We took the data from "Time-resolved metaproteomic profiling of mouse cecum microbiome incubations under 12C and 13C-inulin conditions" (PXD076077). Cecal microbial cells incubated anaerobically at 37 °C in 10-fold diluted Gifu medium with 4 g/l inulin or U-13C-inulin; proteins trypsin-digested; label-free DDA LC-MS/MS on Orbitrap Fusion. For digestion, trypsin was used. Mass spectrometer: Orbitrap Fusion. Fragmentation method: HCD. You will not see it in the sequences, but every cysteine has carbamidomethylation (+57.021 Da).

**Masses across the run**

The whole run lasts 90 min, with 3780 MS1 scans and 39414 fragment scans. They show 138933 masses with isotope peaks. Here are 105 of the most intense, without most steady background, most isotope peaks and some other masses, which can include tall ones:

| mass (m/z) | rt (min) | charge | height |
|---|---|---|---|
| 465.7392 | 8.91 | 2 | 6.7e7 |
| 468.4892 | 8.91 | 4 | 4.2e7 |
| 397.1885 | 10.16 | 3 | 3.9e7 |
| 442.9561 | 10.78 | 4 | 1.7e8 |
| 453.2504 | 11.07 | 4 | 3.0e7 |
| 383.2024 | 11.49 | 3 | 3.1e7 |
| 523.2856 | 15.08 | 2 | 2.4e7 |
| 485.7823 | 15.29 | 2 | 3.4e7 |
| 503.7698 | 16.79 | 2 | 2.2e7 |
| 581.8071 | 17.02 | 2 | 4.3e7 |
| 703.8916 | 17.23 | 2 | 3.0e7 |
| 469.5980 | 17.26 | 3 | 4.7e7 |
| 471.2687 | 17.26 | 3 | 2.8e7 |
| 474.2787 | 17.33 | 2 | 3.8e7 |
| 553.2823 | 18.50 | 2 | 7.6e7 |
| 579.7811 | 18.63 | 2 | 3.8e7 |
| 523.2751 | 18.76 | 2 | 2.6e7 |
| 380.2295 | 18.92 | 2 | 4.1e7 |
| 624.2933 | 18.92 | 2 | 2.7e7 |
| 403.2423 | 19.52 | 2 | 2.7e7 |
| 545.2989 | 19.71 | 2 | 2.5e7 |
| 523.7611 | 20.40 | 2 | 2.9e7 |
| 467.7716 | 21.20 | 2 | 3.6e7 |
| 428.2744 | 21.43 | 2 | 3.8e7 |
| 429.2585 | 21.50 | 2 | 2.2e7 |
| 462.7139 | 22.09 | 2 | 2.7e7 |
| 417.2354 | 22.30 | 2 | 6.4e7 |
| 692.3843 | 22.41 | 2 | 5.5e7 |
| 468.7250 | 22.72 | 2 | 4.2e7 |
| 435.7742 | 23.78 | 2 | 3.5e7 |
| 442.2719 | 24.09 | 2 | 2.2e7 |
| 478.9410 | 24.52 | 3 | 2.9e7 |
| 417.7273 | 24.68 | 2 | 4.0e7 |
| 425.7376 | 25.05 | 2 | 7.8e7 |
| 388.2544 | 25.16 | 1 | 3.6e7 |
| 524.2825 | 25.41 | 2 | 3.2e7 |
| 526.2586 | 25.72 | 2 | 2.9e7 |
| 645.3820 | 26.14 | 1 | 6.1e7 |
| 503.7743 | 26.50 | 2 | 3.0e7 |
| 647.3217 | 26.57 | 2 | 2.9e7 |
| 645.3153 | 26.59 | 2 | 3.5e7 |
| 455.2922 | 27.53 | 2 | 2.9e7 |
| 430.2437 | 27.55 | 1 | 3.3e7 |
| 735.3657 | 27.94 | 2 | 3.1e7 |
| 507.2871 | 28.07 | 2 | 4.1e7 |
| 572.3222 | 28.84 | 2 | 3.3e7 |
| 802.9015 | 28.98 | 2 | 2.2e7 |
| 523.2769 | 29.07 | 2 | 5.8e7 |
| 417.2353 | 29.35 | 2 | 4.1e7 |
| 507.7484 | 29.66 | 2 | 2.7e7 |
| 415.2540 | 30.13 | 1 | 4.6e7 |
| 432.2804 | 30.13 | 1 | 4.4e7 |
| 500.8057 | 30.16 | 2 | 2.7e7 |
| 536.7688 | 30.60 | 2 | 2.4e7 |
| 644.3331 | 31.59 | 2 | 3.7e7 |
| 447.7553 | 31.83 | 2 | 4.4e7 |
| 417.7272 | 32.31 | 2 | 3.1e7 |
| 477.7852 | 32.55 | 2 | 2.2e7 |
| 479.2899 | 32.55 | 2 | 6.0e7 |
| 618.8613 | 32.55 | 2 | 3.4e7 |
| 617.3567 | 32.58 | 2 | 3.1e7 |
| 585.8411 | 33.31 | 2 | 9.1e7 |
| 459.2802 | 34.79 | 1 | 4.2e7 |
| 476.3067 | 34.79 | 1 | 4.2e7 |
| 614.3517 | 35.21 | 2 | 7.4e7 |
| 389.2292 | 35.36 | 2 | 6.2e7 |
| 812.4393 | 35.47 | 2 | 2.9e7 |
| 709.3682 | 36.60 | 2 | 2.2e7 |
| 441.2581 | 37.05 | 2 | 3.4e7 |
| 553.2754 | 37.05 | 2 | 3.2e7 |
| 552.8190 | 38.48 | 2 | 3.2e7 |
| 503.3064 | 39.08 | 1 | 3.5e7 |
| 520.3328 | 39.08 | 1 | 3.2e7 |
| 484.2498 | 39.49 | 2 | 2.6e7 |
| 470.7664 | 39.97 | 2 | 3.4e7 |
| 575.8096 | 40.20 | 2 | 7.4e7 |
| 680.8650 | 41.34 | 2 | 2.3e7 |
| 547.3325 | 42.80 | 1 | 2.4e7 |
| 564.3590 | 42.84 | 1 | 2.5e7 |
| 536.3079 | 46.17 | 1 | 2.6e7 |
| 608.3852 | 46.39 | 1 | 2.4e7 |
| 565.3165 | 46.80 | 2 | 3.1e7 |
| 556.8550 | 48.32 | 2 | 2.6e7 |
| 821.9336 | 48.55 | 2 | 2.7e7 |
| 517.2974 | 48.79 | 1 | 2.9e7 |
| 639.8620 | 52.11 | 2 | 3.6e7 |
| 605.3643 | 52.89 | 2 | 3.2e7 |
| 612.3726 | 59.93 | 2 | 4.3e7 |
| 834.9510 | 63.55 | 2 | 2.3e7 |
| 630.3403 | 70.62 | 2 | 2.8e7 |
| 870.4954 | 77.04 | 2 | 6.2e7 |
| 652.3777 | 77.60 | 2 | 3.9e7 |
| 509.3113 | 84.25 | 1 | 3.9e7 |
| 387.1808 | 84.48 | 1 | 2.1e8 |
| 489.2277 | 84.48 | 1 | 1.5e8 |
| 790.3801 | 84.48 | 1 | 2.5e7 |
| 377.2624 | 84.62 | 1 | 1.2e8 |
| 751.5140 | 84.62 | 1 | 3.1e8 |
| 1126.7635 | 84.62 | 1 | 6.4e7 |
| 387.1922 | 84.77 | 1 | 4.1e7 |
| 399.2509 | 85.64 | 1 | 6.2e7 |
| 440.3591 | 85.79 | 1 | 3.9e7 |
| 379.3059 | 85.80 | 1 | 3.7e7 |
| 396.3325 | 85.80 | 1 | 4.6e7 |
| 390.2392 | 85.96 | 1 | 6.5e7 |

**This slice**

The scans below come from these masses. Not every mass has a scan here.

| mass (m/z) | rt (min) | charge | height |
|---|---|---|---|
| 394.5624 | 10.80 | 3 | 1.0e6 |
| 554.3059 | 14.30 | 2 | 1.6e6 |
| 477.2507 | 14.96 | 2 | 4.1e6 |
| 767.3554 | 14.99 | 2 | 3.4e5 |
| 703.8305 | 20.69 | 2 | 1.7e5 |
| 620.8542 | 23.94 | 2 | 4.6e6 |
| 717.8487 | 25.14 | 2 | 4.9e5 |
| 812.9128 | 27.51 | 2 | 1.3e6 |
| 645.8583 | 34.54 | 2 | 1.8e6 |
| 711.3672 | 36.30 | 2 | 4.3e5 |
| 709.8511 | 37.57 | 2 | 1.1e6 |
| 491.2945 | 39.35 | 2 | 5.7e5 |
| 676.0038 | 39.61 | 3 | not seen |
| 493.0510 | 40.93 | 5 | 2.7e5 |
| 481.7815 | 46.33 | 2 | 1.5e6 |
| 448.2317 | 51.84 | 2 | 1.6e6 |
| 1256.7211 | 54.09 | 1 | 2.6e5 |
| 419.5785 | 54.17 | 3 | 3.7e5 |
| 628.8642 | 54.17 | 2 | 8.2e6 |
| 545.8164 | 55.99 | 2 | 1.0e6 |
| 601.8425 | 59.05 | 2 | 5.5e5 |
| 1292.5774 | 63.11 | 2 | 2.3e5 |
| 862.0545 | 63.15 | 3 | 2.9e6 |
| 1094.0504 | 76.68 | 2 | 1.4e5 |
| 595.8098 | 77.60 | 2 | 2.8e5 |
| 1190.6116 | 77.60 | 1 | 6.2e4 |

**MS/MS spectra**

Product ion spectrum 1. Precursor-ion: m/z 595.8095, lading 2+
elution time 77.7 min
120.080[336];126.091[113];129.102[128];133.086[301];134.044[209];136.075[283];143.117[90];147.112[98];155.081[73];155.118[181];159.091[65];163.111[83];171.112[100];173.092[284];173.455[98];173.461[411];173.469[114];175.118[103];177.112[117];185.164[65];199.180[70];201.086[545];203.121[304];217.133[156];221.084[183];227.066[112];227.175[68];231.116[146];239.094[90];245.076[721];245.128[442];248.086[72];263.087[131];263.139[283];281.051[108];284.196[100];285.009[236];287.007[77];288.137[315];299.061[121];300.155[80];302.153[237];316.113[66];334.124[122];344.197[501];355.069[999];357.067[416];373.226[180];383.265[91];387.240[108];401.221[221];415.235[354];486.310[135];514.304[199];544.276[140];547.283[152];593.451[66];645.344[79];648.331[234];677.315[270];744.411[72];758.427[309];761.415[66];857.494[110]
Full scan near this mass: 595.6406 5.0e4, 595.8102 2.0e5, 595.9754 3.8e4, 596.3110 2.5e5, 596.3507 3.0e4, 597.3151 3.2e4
Proposed sequence: VMGLLPFVAED
How sure: secure, 99%
Other possibilities: none
Ion assignments: 120.080 Imm-F; 134.044 y1; 203.121 a2; 231.116 b2; 245.076 y2-H2O; 263.087 y2; 284.196 int. GLL; 288.137 b3; 300.155 int. VAE; 302.153 int. MGL; 316.113 y3-H2O; 334.124 y3; 344.197 int. PFV; 373.226 a4; 401.221 b4; 415.235 int. MGLL; 486.310 a5; 514.304 b5; 544.276 int. PFVAE; 677.315 y6; 758.427 b7; 857.494 b8

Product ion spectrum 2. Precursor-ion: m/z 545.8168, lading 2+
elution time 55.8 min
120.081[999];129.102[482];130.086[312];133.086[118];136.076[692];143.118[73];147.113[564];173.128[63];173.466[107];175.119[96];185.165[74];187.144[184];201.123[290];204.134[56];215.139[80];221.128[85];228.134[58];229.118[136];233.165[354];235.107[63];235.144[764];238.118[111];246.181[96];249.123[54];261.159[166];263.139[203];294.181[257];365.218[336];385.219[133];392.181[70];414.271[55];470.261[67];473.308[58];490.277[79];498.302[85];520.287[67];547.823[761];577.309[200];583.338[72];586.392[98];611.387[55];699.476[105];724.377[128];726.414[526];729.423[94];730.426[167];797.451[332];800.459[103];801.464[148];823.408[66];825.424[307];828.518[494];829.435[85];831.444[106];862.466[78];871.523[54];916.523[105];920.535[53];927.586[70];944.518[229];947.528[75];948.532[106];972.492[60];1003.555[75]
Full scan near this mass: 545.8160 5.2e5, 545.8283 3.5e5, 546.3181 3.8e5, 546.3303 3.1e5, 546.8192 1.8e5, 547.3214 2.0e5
Proposed sequence: RLDILDAFK
How sure: secure, 99%
Other possibilities: none
Ion assignments: 120.081 Imm-F; 129.102 y1-H2O; 130.086 y1-NH3; 147.113 y1; 294.181 y2; 365.218 y3; 385.219 b3; 498.302 b4; 611.387 b5; 726.414 b6; 797.451 b7; 916.523 a8; 944.518 b8

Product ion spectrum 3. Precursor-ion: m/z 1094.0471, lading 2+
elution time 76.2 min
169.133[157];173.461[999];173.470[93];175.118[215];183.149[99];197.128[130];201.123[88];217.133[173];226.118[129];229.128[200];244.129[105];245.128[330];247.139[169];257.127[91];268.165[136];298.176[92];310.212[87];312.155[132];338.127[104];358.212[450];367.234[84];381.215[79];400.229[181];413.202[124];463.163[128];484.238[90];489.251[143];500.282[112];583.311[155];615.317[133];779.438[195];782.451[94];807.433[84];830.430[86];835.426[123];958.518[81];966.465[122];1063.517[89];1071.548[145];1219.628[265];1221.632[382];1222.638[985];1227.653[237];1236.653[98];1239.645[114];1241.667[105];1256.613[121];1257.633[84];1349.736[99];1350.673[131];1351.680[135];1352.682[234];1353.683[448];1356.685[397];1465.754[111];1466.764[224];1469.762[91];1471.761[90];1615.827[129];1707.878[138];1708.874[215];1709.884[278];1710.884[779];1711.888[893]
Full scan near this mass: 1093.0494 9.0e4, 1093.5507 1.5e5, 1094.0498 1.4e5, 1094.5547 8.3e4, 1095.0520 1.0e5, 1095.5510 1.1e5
Proposed sequence: DTLTAQDLANAFANGVTTAYK at M+2
How sure: uncertain, 60%
Other possibilities: other [uncertain, 40%]
Ion assignments: 312.155 b3-H2O; 381.215 y3; 413.202 b4-H2O; 484.238 b5-H2O; 583.311 y5; 835.426 y8-H2O; 1071.548 y10; 1256.613 y12

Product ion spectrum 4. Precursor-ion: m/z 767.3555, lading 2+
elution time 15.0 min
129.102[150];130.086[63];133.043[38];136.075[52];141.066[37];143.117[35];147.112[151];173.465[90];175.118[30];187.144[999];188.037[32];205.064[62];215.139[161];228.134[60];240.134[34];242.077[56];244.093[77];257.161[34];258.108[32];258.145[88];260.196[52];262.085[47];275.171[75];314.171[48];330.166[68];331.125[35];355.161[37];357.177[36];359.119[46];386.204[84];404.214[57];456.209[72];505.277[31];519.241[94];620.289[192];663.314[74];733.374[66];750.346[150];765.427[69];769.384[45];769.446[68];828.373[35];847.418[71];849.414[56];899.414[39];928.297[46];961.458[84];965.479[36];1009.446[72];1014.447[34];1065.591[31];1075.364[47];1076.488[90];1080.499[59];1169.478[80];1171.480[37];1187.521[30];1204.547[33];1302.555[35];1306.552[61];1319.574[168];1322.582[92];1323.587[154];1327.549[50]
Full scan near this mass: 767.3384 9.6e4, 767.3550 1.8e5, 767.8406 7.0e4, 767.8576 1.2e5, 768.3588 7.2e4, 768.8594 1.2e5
Proposed sequence: TIDQDNNLTDEQK
How sure: secure, 99%
Other possibilities: none
Ion assignments: 129.102 y1-H2O; 130.086 y1-NH3; 147.112 y1; 187.144 a2; 215.139 b2; 228.134 int. NL; 244.093 int. DQ; 257.161 y2-H2O; 258.108 int. EQ; 258.145 y2-NH3; 275.171 y2; 330.166 b3; 357.177 int. IDQ; 359.119 int. DQD; 386.204 y3-H2O; 404.214 y3; 519.241 y4; 620.289 y5; 733.374 y6; 847.418 y7; 961.458 y8; 1076.488 y9; 1187.521 y10-NH3; 1204.547 y10; 1302.555 y11-NH3; 1319.574 y11

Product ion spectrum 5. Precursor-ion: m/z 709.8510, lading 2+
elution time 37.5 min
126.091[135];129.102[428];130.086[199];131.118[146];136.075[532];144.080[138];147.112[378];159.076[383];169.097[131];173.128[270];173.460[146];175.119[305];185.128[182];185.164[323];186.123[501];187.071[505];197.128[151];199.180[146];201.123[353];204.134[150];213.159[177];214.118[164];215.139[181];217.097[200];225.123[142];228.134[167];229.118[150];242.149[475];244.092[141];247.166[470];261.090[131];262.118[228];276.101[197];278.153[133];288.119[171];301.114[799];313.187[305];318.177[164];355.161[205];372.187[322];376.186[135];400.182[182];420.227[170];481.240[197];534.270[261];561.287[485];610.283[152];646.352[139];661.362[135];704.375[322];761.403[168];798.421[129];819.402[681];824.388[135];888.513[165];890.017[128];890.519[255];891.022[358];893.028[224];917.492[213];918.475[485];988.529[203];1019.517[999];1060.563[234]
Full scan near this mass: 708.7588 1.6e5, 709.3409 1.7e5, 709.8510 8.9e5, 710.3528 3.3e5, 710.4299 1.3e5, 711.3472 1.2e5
Proposed sequence: GENVTVDGINAAMK
How sure: secure, 99%
Other possibilities: none
Ion assignments: 129.102 y1-H2O; 130.086 y1-NH3; 147.112 y1; 159.076 a2; 187.071 b2; 278.153 y2; 301.114 b3; 372.187 a4; 400.182 b4; 420.227 y4; 534.270 y5; 704.375 y7; 819.402 y8; 918.475 y9; 1019.517 y10

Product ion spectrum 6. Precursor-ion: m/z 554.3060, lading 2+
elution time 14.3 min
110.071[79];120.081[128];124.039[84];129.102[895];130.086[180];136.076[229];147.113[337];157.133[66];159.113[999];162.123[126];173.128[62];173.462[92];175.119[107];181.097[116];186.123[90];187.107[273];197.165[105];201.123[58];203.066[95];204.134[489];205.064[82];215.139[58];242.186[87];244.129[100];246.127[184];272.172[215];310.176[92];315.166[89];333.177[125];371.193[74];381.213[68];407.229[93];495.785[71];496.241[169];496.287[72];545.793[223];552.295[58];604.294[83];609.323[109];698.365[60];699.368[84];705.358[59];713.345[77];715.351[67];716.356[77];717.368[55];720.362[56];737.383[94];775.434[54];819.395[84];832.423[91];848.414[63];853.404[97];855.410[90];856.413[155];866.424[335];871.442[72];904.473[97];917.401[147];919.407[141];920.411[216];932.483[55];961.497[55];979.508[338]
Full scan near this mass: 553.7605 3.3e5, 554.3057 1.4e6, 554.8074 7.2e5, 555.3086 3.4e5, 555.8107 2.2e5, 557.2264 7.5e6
Proposed sequence: KLEQLYEGK
How sure: secure, 99%
Other possibilities: none
Ion assignments: 129.102 y1-H2O; 130.086 y1-NH3; 136.076 Imm-Y; 147.113 y1; 186.123 y2-H2O; 187.107 y2-NH3; 204.134 y2; 242.186 b2; 315.166 y3-H2O; 333.177 y3; 371.193 int. LEQ; 496.241 y4; 545.793 p-NH3 2+; 609.323 y5; 720.362 y6-NH3; 737.383 y6; 775.434 b6; 848.414 y7-H2O; 866.424 y7; 904.473 b7; 961.497 b8; 979.508 y8

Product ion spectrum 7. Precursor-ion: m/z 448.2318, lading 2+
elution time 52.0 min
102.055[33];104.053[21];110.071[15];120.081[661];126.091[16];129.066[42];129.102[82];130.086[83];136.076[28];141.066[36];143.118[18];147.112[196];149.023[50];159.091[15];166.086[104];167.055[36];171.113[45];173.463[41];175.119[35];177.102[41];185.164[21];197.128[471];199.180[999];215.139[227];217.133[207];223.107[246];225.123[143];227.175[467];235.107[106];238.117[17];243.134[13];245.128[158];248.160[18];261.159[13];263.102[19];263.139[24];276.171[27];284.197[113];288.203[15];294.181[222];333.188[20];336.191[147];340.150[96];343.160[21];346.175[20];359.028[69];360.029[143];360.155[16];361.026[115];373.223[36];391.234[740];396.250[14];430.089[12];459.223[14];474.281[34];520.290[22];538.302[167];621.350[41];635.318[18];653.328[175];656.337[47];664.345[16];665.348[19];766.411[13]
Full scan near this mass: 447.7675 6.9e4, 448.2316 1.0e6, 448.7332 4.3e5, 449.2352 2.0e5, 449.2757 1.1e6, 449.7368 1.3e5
Proposed sequence: ELDFPFK
How sure: secure, 99%
Other possibilities: none
Ion assignments: 102.055 a1; 120.081 Imm-F; 129.102 y1-H2O; 130.086 y1-NH3; 147.112 y1; 215.139 a2; 225.123 b2-H2O; 243.134 b2; 276.171 y2-H2O; 294.181 y2; 340.150 b3-H2O; 360.155 int. DFP; 373.223 y3-H2O; 391.234 y3; 520.290 y4-H2O; 538.302 y4; 635.318 y5-H2O; 653.328 y5; 766.411 y6

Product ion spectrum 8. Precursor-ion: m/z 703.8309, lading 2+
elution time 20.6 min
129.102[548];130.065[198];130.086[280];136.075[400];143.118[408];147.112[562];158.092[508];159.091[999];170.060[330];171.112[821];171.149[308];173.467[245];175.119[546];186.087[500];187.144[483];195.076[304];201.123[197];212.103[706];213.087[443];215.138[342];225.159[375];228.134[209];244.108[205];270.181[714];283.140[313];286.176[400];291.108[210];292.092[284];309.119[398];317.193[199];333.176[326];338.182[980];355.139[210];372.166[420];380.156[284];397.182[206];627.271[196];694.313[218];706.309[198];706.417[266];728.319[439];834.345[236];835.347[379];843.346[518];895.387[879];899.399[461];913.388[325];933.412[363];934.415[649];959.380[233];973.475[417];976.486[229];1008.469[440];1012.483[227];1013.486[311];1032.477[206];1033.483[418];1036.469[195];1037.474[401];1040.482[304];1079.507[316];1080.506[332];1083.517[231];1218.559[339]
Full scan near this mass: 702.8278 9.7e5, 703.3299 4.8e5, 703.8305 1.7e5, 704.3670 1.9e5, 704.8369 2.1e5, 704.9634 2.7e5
Proposed sequence: NPNAISNEEFNR at M+2
How sure: secure, 99%
Other possibilities: none
Ion assignments: 158.092 y1-NH3; 175.119 y1; 195.076 b2-NH3; 212.103 b2; 309.119 b3-NH3; 380.156 b4-NH3; 397.182 b4; 694.313 y5; 895.387 y7; 1008.469 y8; 1079.507 y9; 1080.506 y9 M+1

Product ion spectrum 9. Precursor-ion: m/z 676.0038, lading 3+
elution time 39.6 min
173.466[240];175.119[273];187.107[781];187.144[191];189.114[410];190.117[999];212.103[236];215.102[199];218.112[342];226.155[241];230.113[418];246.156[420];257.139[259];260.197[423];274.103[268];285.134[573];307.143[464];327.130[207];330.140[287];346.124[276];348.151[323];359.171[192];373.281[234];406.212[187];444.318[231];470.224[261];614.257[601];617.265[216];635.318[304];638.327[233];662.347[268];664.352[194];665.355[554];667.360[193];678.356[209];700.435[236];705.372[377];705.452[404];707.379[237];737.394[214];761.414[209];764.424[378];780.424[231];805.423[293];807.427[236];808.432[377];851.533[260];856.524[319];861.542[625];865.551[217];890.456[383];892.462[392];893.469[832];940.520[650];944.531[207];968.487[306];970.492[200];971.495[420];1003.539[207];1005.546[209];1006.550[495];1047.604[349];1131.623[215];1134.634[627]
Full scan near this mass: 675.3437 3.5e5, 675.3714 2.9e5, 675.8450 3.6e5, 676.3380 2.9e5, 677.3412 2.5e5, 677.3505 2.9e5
Proposed sequence: HFVDDPKEDPEALAGNLR at M+3
How sure: uncertain, 60%
Other possibilities: other [uncertain, 40%]
Ion assignments: 175.119 y1; 257.139 a2; 285.134 b2; 614.257 b5; 705.372 y13 2+; 940.520 y9

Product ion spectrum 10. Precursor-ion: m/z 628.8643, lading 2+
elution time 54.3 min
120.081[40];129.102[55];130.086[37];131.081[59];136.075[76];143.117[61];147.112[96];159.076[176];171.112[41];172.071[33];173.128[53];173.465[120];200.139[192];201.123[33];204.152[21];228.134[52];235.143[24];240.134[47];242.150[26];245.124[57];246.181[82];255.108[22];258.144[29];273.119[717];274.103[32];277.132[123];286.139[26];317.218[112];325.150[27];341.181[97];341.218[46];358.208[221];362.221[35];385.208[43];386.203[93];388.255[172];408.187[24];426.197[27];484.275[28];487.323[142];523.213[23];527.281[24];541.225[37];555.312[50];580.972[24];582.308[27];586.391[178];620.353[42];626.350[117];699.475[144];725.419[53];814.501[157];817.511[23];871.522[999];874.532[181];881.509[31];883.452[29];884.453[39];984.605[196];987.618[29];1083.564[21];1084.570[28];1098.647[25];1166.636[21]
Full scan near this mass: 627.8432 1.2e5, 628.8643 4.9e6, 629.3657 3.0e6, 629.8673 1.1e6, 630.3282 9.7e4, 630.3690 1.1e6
Proposed sequence: TGNIGDIVVAAVK
How sure: secure, 99%
Other possibilities: none
Ion assignments: 129.102 y1-H2O; 130.086 y1-NH3; 131.081 a2; 143.117 int. IG-CO; 147.112 y1; 159.076 b2; 171.112 int. IG; 172.071 int. GN; 200.139 int. NI-CO; 228.134 int. NI; 242.150 int. VAA; 245.124 a3; 246.181 y2; 255.108 b3-H2O; 273.119 b3; 286.139 int. IGD; 317.218 y3; 341.218 int. VVAA; 358.208 a4; 385.208 int. GDIV; 386.203 b4; 388.255 y4; 426.197 b5-NH3; 487.323 y5; 541.225 b6-NH3; 586.391 y6; 620.353 p-NH3 2+; 699.475 y7; 814.501 y8; 871.522 y9; 984.605 y10; 1098.647 y11

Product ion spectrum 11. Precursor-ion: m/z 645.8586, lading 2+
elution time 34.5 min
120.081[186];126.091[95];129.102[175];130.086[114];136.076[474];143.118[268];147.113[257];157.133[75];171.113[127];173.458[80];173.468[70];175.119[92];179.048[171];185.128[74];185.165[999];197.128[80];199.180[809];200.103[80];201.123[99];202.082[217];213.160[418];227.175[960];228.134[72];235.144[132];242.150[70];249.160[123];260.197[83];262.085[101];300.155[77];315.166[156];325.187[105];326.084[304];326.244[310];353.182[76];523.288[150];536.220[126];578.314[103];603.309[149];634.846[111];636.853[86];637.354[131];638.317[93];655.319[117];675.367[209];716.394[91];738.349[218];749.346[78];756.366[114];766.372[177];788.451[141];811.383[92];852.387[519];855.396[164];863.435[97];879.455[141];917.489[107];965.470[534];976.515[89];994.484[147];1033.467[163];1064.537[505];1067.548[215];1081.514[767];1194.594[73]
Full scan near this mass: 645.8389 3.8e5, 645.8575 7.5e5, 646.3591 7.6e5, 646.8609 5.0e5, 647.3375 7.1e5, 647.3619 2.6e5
Proposed sequence: ILVINCGSSSLK
How sure: uncertain, 40%
Other possibilities: ILVLNCGSSSLK [uncertain, 40%]; ILVLNCGSSSIK [outside chance, 15%]
Ion assignments (top candidate): 129.102 y1-H2O; 130.086 y1-NH3; 147.113 y1; 199.180 a2; 227.175 b2; 260.197 y2; 326.244 b3; 578.314 y6; 636.853 p-H2O 2+; 637.354 p-H2O 2+ M+1; 738.349 y7; 852.387 y8; 965.470 y9; 1064.537 y10

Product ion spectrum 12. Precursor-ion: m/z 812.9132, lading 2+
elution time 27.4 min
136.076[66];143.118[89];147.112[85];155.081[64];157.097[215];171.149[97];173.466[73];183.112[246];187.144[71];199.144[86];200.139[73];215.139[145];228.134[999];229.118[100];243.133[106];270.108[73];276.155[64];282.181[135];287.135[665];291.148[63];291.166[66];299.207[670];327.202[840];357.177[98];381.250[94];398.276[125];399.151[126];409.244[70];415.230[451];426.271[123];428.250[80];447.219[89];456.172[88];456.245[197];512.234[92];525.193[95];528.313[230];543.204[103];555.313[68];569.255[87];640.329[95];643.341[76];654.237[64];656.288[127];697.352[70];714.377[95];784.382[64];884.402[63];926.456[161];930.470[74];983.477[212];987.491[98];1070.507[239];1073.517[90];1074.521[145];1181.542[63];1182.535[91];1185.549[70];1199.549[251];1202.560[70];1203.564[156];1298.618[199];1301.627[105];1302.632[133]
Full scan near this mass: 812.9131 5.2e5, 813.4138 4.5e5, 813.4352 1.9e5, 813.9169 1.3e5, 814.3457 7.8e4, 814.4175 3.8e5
Proposed sequence: VGAVVESGPDADIKPGN
How sure: secure, 99%
Other possibilities: none
Ion assignments: 155.081 int. GP; 157.097 b2; 171.149 int. VV-CO; 199.144 int. VV; 200.139 a3; 228.134 b3; 229.118 int. VE; 270.108 y3-NH3; 287.135 y3; 299.207 a4; 327.202 b4; 398.276 a5; 399.151 int. PDAD; 415.230 y4; 426.271 b5; 428.250 int. ADIK; 512.234 int. PDADI; 528.313 y5; 555.313 b6; 640.329 int. PDADIK; 643.341 y6; 697.352 y7-NH3; 714.377 y7; 926.456 y9; 983.477 y10; 1070.507 y11; 1181.542 y12-H2O; 1182.535 y12-NH3; 1199.549 y12; 1298.618 y13

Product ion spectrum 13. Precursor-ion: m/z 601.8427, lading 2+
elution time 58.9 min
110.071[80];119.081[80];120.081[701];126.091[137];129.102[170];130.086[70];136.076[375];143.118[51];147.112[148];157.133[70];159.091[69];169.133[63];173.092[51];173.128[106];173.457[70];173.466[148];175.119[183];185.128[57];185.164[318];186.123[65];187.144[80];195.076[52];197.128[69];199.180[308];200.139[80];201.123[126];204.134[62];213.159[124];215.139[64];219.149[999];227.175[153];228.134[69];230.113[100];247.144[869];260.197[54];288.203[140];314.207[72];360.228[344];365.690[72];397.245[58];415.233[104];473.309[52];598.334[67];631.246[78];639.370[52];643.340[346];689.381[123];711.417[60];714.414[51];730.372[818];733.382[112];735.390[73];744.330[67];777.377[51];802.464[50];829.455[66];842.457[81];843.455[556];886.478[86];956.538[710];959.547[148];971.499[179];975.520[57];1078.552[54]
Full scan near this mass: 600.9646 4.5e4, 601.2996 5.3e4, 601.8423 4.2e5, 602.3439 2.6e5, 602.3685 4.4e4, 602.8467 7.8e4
Proposed sequence: FVLISPEELR
How sure: secure, 99%
Other possibilities: none
Ion assignments: 120.081 Imm-F; 173.128 int. IS-CO; 175.119 y1; 185.164 int. VL-CO; 199.180 int. LI-CO; 201.123 int. IS; 213.159 int. VL; 219.149 a2; 227.175 int. LI; 247.144 b2; 288.203 y2; 314.207 int. LIS; 360.228 b3; 365.690 y6 2+; 473.309 b4; 643.340 y5; 730.372 y6; 843.455 y7; 956.538 y8

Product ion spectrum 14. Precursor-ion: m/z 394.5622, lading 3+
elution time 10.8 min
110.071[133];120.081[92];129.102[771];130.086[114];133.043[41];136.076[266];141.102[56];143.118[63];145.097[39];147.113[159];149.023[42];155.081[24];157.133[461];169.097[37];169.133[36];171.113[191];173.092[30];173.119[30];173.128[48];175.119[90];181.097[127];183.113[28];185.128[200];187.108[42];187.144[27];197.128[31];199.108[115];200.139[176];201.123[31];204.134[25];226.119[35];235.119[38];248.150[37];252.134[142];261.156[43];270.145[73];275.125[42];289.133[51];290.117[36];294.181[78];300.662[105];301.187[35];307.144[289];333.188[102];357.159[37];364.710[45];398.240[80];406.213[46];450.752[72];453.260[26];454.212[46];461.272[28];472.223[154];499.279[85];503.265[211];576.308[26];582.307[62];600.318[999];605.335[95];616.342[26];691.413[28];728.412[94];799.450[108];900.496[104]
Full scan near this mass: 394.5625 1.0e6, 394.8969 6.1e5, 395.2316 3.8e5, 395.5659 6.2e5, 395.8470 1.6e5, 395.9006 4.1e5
Proposed sequence: IAPTAKPPVCK
How sure: secure, 99%
Other possibilities: none
Ion assignments: 129.102 y1-H2O; 130.086 y1-NH3; 133.043 Imm-C(cam); 141.102 int. AP-CO; 145.097 int. TA-CO; 147.113 y1; 155.081 int. TA-H2O; 157.133 a2; 169.097 int. AP; 169.133 int. PV-CO; 171.113 int. PT-CO; 173.092 int. TA; 181.097 int. PT-H2O; 185.128 b2; 197.128 int. PV; 199.108 int. PT; 200.139 int. AK; 252.134 y4 2+; 270.145 int. APT; 289.133 y2-H2O; 290.117 y2-NH3; 294.181 int. PPV; 300.662 y5 2+; 301.187 int. TAK; 307.144 y2; 333.188 y9 3+; 357.159 int. PVC; 364.710 y6 2+; 398.240 int. PTAK; 406.213 y3; 450.752 y8 2+; 454.212 int. PPVC; 499.279 y9 2+; 503.265 y4; 600.318 y5; 728.412 y6; 799.450 y7; 900.496 y8

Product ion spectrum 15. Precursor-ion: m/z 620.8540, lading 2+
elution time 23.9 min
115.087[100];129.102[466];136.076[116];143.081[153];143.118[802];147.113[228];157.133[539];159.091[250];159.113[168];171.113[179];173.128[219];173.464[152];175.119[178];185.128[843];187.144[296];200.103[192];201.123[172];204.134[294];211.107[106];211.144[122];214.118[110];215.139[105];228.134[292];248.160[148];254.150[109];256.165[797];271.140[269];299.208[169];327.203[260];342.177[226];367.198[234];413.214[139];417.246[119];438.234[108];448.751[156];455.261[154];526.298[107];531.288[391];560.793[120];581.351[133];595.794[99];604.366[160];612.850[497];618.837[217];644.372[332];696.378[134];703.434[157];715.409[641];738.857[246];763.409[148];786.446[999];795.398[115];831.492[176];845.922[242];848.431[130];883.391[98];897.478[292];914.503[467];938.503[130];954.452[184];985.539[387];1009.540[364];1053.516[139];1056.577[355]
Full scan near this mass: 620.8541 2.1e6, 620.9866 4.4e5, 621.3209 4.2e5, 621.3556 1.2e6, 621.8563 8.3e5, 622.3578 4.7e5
Proposed sequence: LAAAQAAIAQKNA
How sure: secure, 99%
Other possibilities: none
Ion assignments: 115.087 int. AA-CO; 143.081 int. AA; 157.133 a2; 185.128 b2; 200.103 int. AQ; 214.118 int. AAA; 256.165 b3; 271.140 int. AAQ; 299.208 a4; 327.203 b4; 342.177 int. AAAQ; 438.234 b5-NH3; 455.261 b5; 526.298 b6; 531.288 y5; 644.372 y6; 715.409 y7; 786.446 y8; 897.478 y9-NH3; 914.503 y9; 985.539 y10; 1056.577 y11

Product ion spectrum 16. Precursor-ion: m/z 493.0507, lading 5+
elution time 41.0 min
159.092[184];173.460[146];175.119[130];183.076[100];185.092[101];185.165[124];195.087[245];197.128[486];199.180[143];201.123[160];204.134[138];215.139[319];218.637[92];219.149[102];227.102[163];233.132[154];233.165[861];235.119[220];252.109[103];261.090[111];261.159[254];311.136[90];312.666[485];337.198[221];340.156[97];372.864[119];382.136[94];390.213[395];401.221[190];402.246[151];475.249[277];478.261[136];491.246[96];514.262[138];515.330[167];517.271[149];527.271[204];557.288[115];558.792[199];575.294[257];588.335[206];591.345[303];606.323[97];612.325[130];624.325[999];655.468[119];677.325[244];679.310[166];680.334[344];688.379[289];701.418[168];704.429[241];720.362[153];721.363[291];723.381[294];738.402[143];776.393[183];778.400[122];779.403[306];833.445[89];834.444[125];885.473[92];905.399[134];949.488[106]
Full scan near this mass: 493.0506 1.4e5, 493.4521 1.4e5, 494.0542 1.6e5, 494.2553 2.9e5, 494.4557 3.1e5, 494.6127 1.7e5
Proposed sequence: ELVGHGIQPSIHEDPEVPHWGK
How sure: probable, 90%
Other possibilities: none
Ion assignments: 159.092 Imm-W; 204.134 y2; 215.139 a2; 252.109 int. GHG; 312.666 y5 2+; 382.136 int. HED; 390.213 y3; 475.249 y8 2+; 527.271 y4; 575.294 b6-H2O; 624.325 y5; 688.379 b7-H2O; 834.444 b8; 949.488 y8

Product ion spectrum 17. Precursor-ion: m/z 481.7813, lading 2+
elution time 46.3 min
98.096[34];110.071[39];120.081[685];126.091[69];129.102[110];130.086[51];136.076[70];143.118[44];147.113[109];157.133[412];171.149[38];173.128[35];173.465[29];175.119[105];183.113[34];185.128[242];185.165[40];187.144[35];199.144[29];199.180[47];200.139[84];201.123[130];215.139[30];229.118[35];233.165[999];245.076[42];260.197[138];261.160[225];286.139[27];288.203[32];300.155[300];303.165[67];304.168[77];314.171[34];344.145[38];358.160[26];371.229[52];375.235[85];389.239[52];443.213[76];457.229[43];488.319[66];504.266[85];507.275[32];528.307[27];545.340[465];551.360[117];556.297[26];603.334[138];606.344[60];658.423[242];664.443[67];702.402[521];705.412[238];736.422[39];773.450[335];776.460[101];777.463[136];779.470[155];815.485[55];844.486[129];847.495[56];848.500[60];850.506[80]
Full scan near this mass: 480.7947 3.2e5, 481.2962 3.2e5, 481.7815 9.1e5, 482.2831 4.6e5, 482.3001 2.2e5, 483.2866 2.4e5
Proposed sequence: FIVVDELK
How sure: secure, 99%
Other possibilities: none
Ion assignments: 120.081 Imm-F; 129.102 y1-H2O; 130.086 y1-NH3; 147.113 y1; 233.165 a2; 260.197 y2; 261.160 b2; 314.171 int. VVD; 344.145 int. VDE; 358.160 int. DEL; 371.229 y3-H2O; 389.239 y3; 443.213 int. VVDE; 457.229 int. VDEL; 504.266 y4; 603.334 y5; 702.402 y6; 815.485 y7

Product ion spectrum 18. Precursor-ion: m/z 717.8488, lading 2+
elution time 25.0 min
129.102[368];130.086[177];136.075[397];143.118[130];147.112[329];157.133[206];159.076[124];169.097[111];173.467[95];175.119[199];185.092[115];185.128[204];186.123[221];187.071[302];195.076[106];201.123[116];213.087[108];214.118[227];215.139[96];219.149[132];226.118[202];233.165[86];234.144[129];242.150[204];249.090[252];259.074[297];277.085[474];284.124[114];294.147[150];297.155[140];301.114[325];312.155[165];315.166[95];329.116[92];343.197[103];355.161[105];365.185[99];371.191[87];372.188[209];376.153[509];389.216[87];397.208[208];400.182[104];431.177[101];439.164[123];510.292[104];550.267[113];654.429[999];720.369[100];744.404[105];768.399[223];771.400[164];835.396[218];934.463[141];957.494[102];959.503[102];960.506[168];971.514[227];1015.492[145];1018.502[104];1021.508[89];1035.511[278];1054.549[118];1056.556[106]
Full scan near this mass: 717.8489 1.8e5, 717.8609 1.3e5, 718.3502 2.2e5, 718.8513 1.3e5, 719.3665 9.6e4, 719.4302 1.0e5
Against scan 5, this peptide measures about 16.00 Da heavier. Recurring here: that scan's b2, b3, b4 and y1. Moved by the same mass: scan 5's y2 to 294.147, y5 to 550.267, y7 to 720.369, y8 to 835.396, y9 to 934.463.
Proposed sequence: GENVTVDGINAAM[Oxidation]K
How sure: secure, 99%
Other possibilities: none
Ion assignments: 129.102 y1-H2O; 130.086 y1-NH3; 147.112 y1; 159.076 a2; 187.071 b2; 294.147 y2; 297.155 int. NVT-H2O; 301.114 b3; 315.166 int. NVT; 365.185 y3; 372.188 a4; 400.182 b4; 550.267 y5; 720.369 y7; 771.400 y8-CH4SO; 835.396 y8; 934.463 y9; 971.514 y10-CH4SO; 1035.511 y10

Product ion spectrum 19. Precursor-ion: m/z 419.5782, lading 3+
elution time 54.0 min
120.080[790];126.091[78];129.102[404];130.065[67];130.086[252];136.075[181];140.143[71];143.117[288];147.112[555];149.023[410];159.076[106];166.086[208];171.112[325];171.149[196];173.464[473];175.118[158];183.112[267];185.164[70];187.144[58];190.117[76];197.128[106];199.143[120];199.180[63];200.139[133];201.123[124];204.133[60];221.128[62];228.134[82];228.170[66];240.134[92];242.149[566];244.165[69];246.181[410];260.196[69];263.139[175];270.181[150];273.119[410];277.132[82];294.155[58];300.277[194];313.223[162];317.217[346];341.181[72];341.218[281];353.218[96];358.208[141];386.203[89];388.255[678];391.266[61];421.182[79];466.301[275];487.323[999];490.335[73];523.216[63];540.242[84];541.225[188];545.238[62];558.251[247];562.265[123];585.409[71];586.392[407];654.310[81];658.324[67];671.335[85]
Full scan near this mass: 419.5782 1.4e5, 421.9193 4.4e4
The same neutral mass as scan 10, at another charge and at about the same time. The peaks in common include that scan's b3, b4, y1, y2, y3, y4, y5 and y6.
Proposed sequence: TGNIGDIVVAAVK
How sure: secure, 99%
Other possibilities: none
Ion assignments: 129.102 y1-H2O; 130.086 y1-NH3; 147.112 y1; 159.076 b2; 228.170 y2-H2O; 242.149 int. VAA; 244.165 y5 2+; 246.181 y2; 270.181 int. VVA; 273.119 b3; 317.217 y3; 341.218 int. VVAA; 358.208 a4; 386.203 b4; 388.255 y4; 487.323 y5; 540.242 b6-H2O; 541.225 b6-NH3; 558.251 b6; 586.392 y6; 654.310 b7-NH3; 671.335 b7

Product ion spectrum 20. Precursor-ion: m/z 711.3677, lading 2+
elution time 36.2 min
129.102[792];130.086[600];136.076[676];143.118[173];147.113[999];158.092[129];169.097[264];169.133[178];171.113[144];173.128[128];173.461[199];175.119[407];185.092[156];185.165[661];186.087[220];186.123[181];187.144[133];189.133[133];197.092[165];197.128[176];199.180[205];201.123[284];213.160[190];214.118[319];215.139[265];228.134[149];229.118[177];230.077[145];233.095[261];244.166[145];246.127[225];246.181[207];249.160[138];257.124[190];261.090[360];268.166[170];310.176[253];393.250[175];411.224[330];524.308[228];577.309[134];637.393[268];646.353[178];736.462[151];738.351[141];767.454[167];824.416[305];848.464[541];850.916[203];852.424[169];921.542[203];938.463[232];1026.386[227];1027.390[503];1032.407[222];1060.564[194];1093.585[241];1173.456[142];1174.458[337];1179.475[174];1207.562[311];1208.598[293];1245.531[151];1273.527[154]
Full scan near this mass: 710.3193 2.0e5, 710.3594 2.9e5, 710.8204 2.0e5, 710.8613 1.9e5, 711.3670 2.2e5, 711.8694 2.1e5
Proposed sequence: VNDGDGQVLLTYK
How sure: secure, 99%
Other possibilities: none
Ion assignments: 129.102 y1-H2O; 130.086 y1-NH3; 136.076 Imm-Y; 147.113 y1; 186.123 a2; 197.092 b2-NH3; 214.118 b2; 230.077 int. GDG; 310.176 y2; 411.224 y3; 524.308 y4; 637.393 y5; 736.462 y6; 921.542 y8; 1093.585 y10

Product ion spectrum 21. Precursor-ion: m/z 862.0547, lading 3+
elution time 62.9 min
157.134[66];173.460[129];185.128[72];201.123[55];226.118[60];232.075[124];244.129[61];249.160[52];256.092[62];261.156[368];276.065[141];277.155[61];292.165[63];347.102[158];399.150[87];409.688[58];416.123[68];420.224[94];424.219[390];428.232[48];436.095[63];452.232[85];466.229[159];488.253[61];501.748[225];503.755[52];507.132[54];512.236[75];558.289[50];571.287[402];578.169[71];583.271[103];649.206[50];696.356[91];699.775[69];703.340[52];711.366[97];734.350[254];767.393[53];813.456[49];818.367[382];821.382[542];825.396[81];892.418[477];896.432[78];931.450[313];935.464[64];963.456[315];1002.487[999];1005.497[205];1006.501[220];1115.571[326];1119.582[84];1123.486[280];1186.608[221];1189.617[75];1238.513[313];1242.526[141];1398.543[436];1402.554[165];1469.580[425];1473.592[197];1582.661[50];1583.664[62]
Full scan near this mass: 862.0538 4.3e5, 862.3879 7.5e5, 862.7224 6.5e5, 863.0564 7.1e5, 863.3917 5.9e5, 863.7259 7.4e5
Proposed sequence: AGYKPGEDIAIACDCAASYFYNK
How sure: secure, 99%
Other possibilities: none
Ion assignments: 157.134 int. IA-CO; 185.128 int. IA; 232.075 int. AC; 244.129 y2-NH3; 261.156 y2; 276.065 int. CD; 292.165 int. YK; 347.102 int. ACD; 399.150 int. PGED; 409.688 b8 2+; 420.224 b4; 424.219 y3; 436.095 int. CDC; 466.229 b9 2+; 501.748 b10 2+; 507.132 int. ACDC; 512.236 int. PGEDI; 558.289 b11 2+; 571.287 y4; 583.271 int. PGEDIA; 699.775 y11 2+; 703.340 b7; 734.350 y5; 818.367 b8; 821.382 y6; 892.418 y7; 931.450 b9; 963.456 y8; 1002.487 b10; 1115.571 b11; 1123.486 y9; 1186.608 b12; 1238.513 y10; 1398.543 y11; 1469.580 y12; 1582.661 y13; 1583.664 y13 M+1

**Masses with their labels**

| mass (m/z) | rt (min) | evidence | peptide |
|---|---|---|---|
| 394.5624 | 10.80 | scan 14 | IAPTAKPPVCK |
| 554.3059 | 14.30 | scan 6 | KLEQLYEGK |
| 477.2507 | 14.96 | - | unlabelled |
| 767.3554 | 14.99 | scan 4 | TIDQDNNLTDEQK |
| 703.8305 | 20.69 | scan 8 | NPNAISNEEFNR at M+2 |
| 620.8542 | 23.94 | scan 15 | LAAAQAAIAQKNA |
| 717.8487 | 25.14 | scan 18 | GENVTVDGINAAM[Oxidation]K |
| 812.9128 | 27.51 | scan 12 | VGAVVESGPDADIKPGN |
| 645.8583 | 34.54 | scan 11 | ILVINCGSSSLK (I or L uncertain) |
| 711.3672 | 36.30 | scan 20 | VNDGDGQVLLTYK |
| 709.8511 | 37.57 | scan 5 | GENVTVDGINAAMK |
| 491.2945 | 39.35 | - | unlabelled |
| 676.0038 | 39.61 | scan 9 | HFVDDPKEDPEALAGNLR at M+3 (uncertain) |
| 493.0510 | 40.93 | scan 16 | ELVGHGIQPSIHEDPEVPHWGK |
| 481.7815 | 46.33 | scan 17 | FIVVDELK |
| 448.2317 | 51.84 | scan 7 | ELDFPFK |
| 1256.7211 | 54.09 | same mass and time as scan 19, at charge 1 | TGNIGDIVVAAVK |
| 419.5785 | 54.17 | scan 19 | TGNIGDIVVAAVK |
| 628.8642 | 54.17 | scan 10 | TGNIGDIVVAAVK |
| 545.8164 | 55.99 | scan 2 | RLDILDAFK |
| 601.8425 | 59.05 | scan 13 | FVLISPEELR |
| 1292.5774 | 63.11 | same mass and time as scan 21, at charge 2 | AGYKPGEDIAIACDCAASYFYNK |
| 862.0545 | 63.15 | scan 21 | AGYKPGEDIAIACDCAASYFYNK |
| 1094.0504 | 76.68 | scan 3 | DTLTAQDLANAFANGVTTAYK at M+2 (uncertain) |
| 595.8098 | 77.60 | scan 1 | VMGLLPFVAED |
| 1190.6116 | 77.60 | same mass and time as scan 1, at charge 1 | VMGLLPFVAED |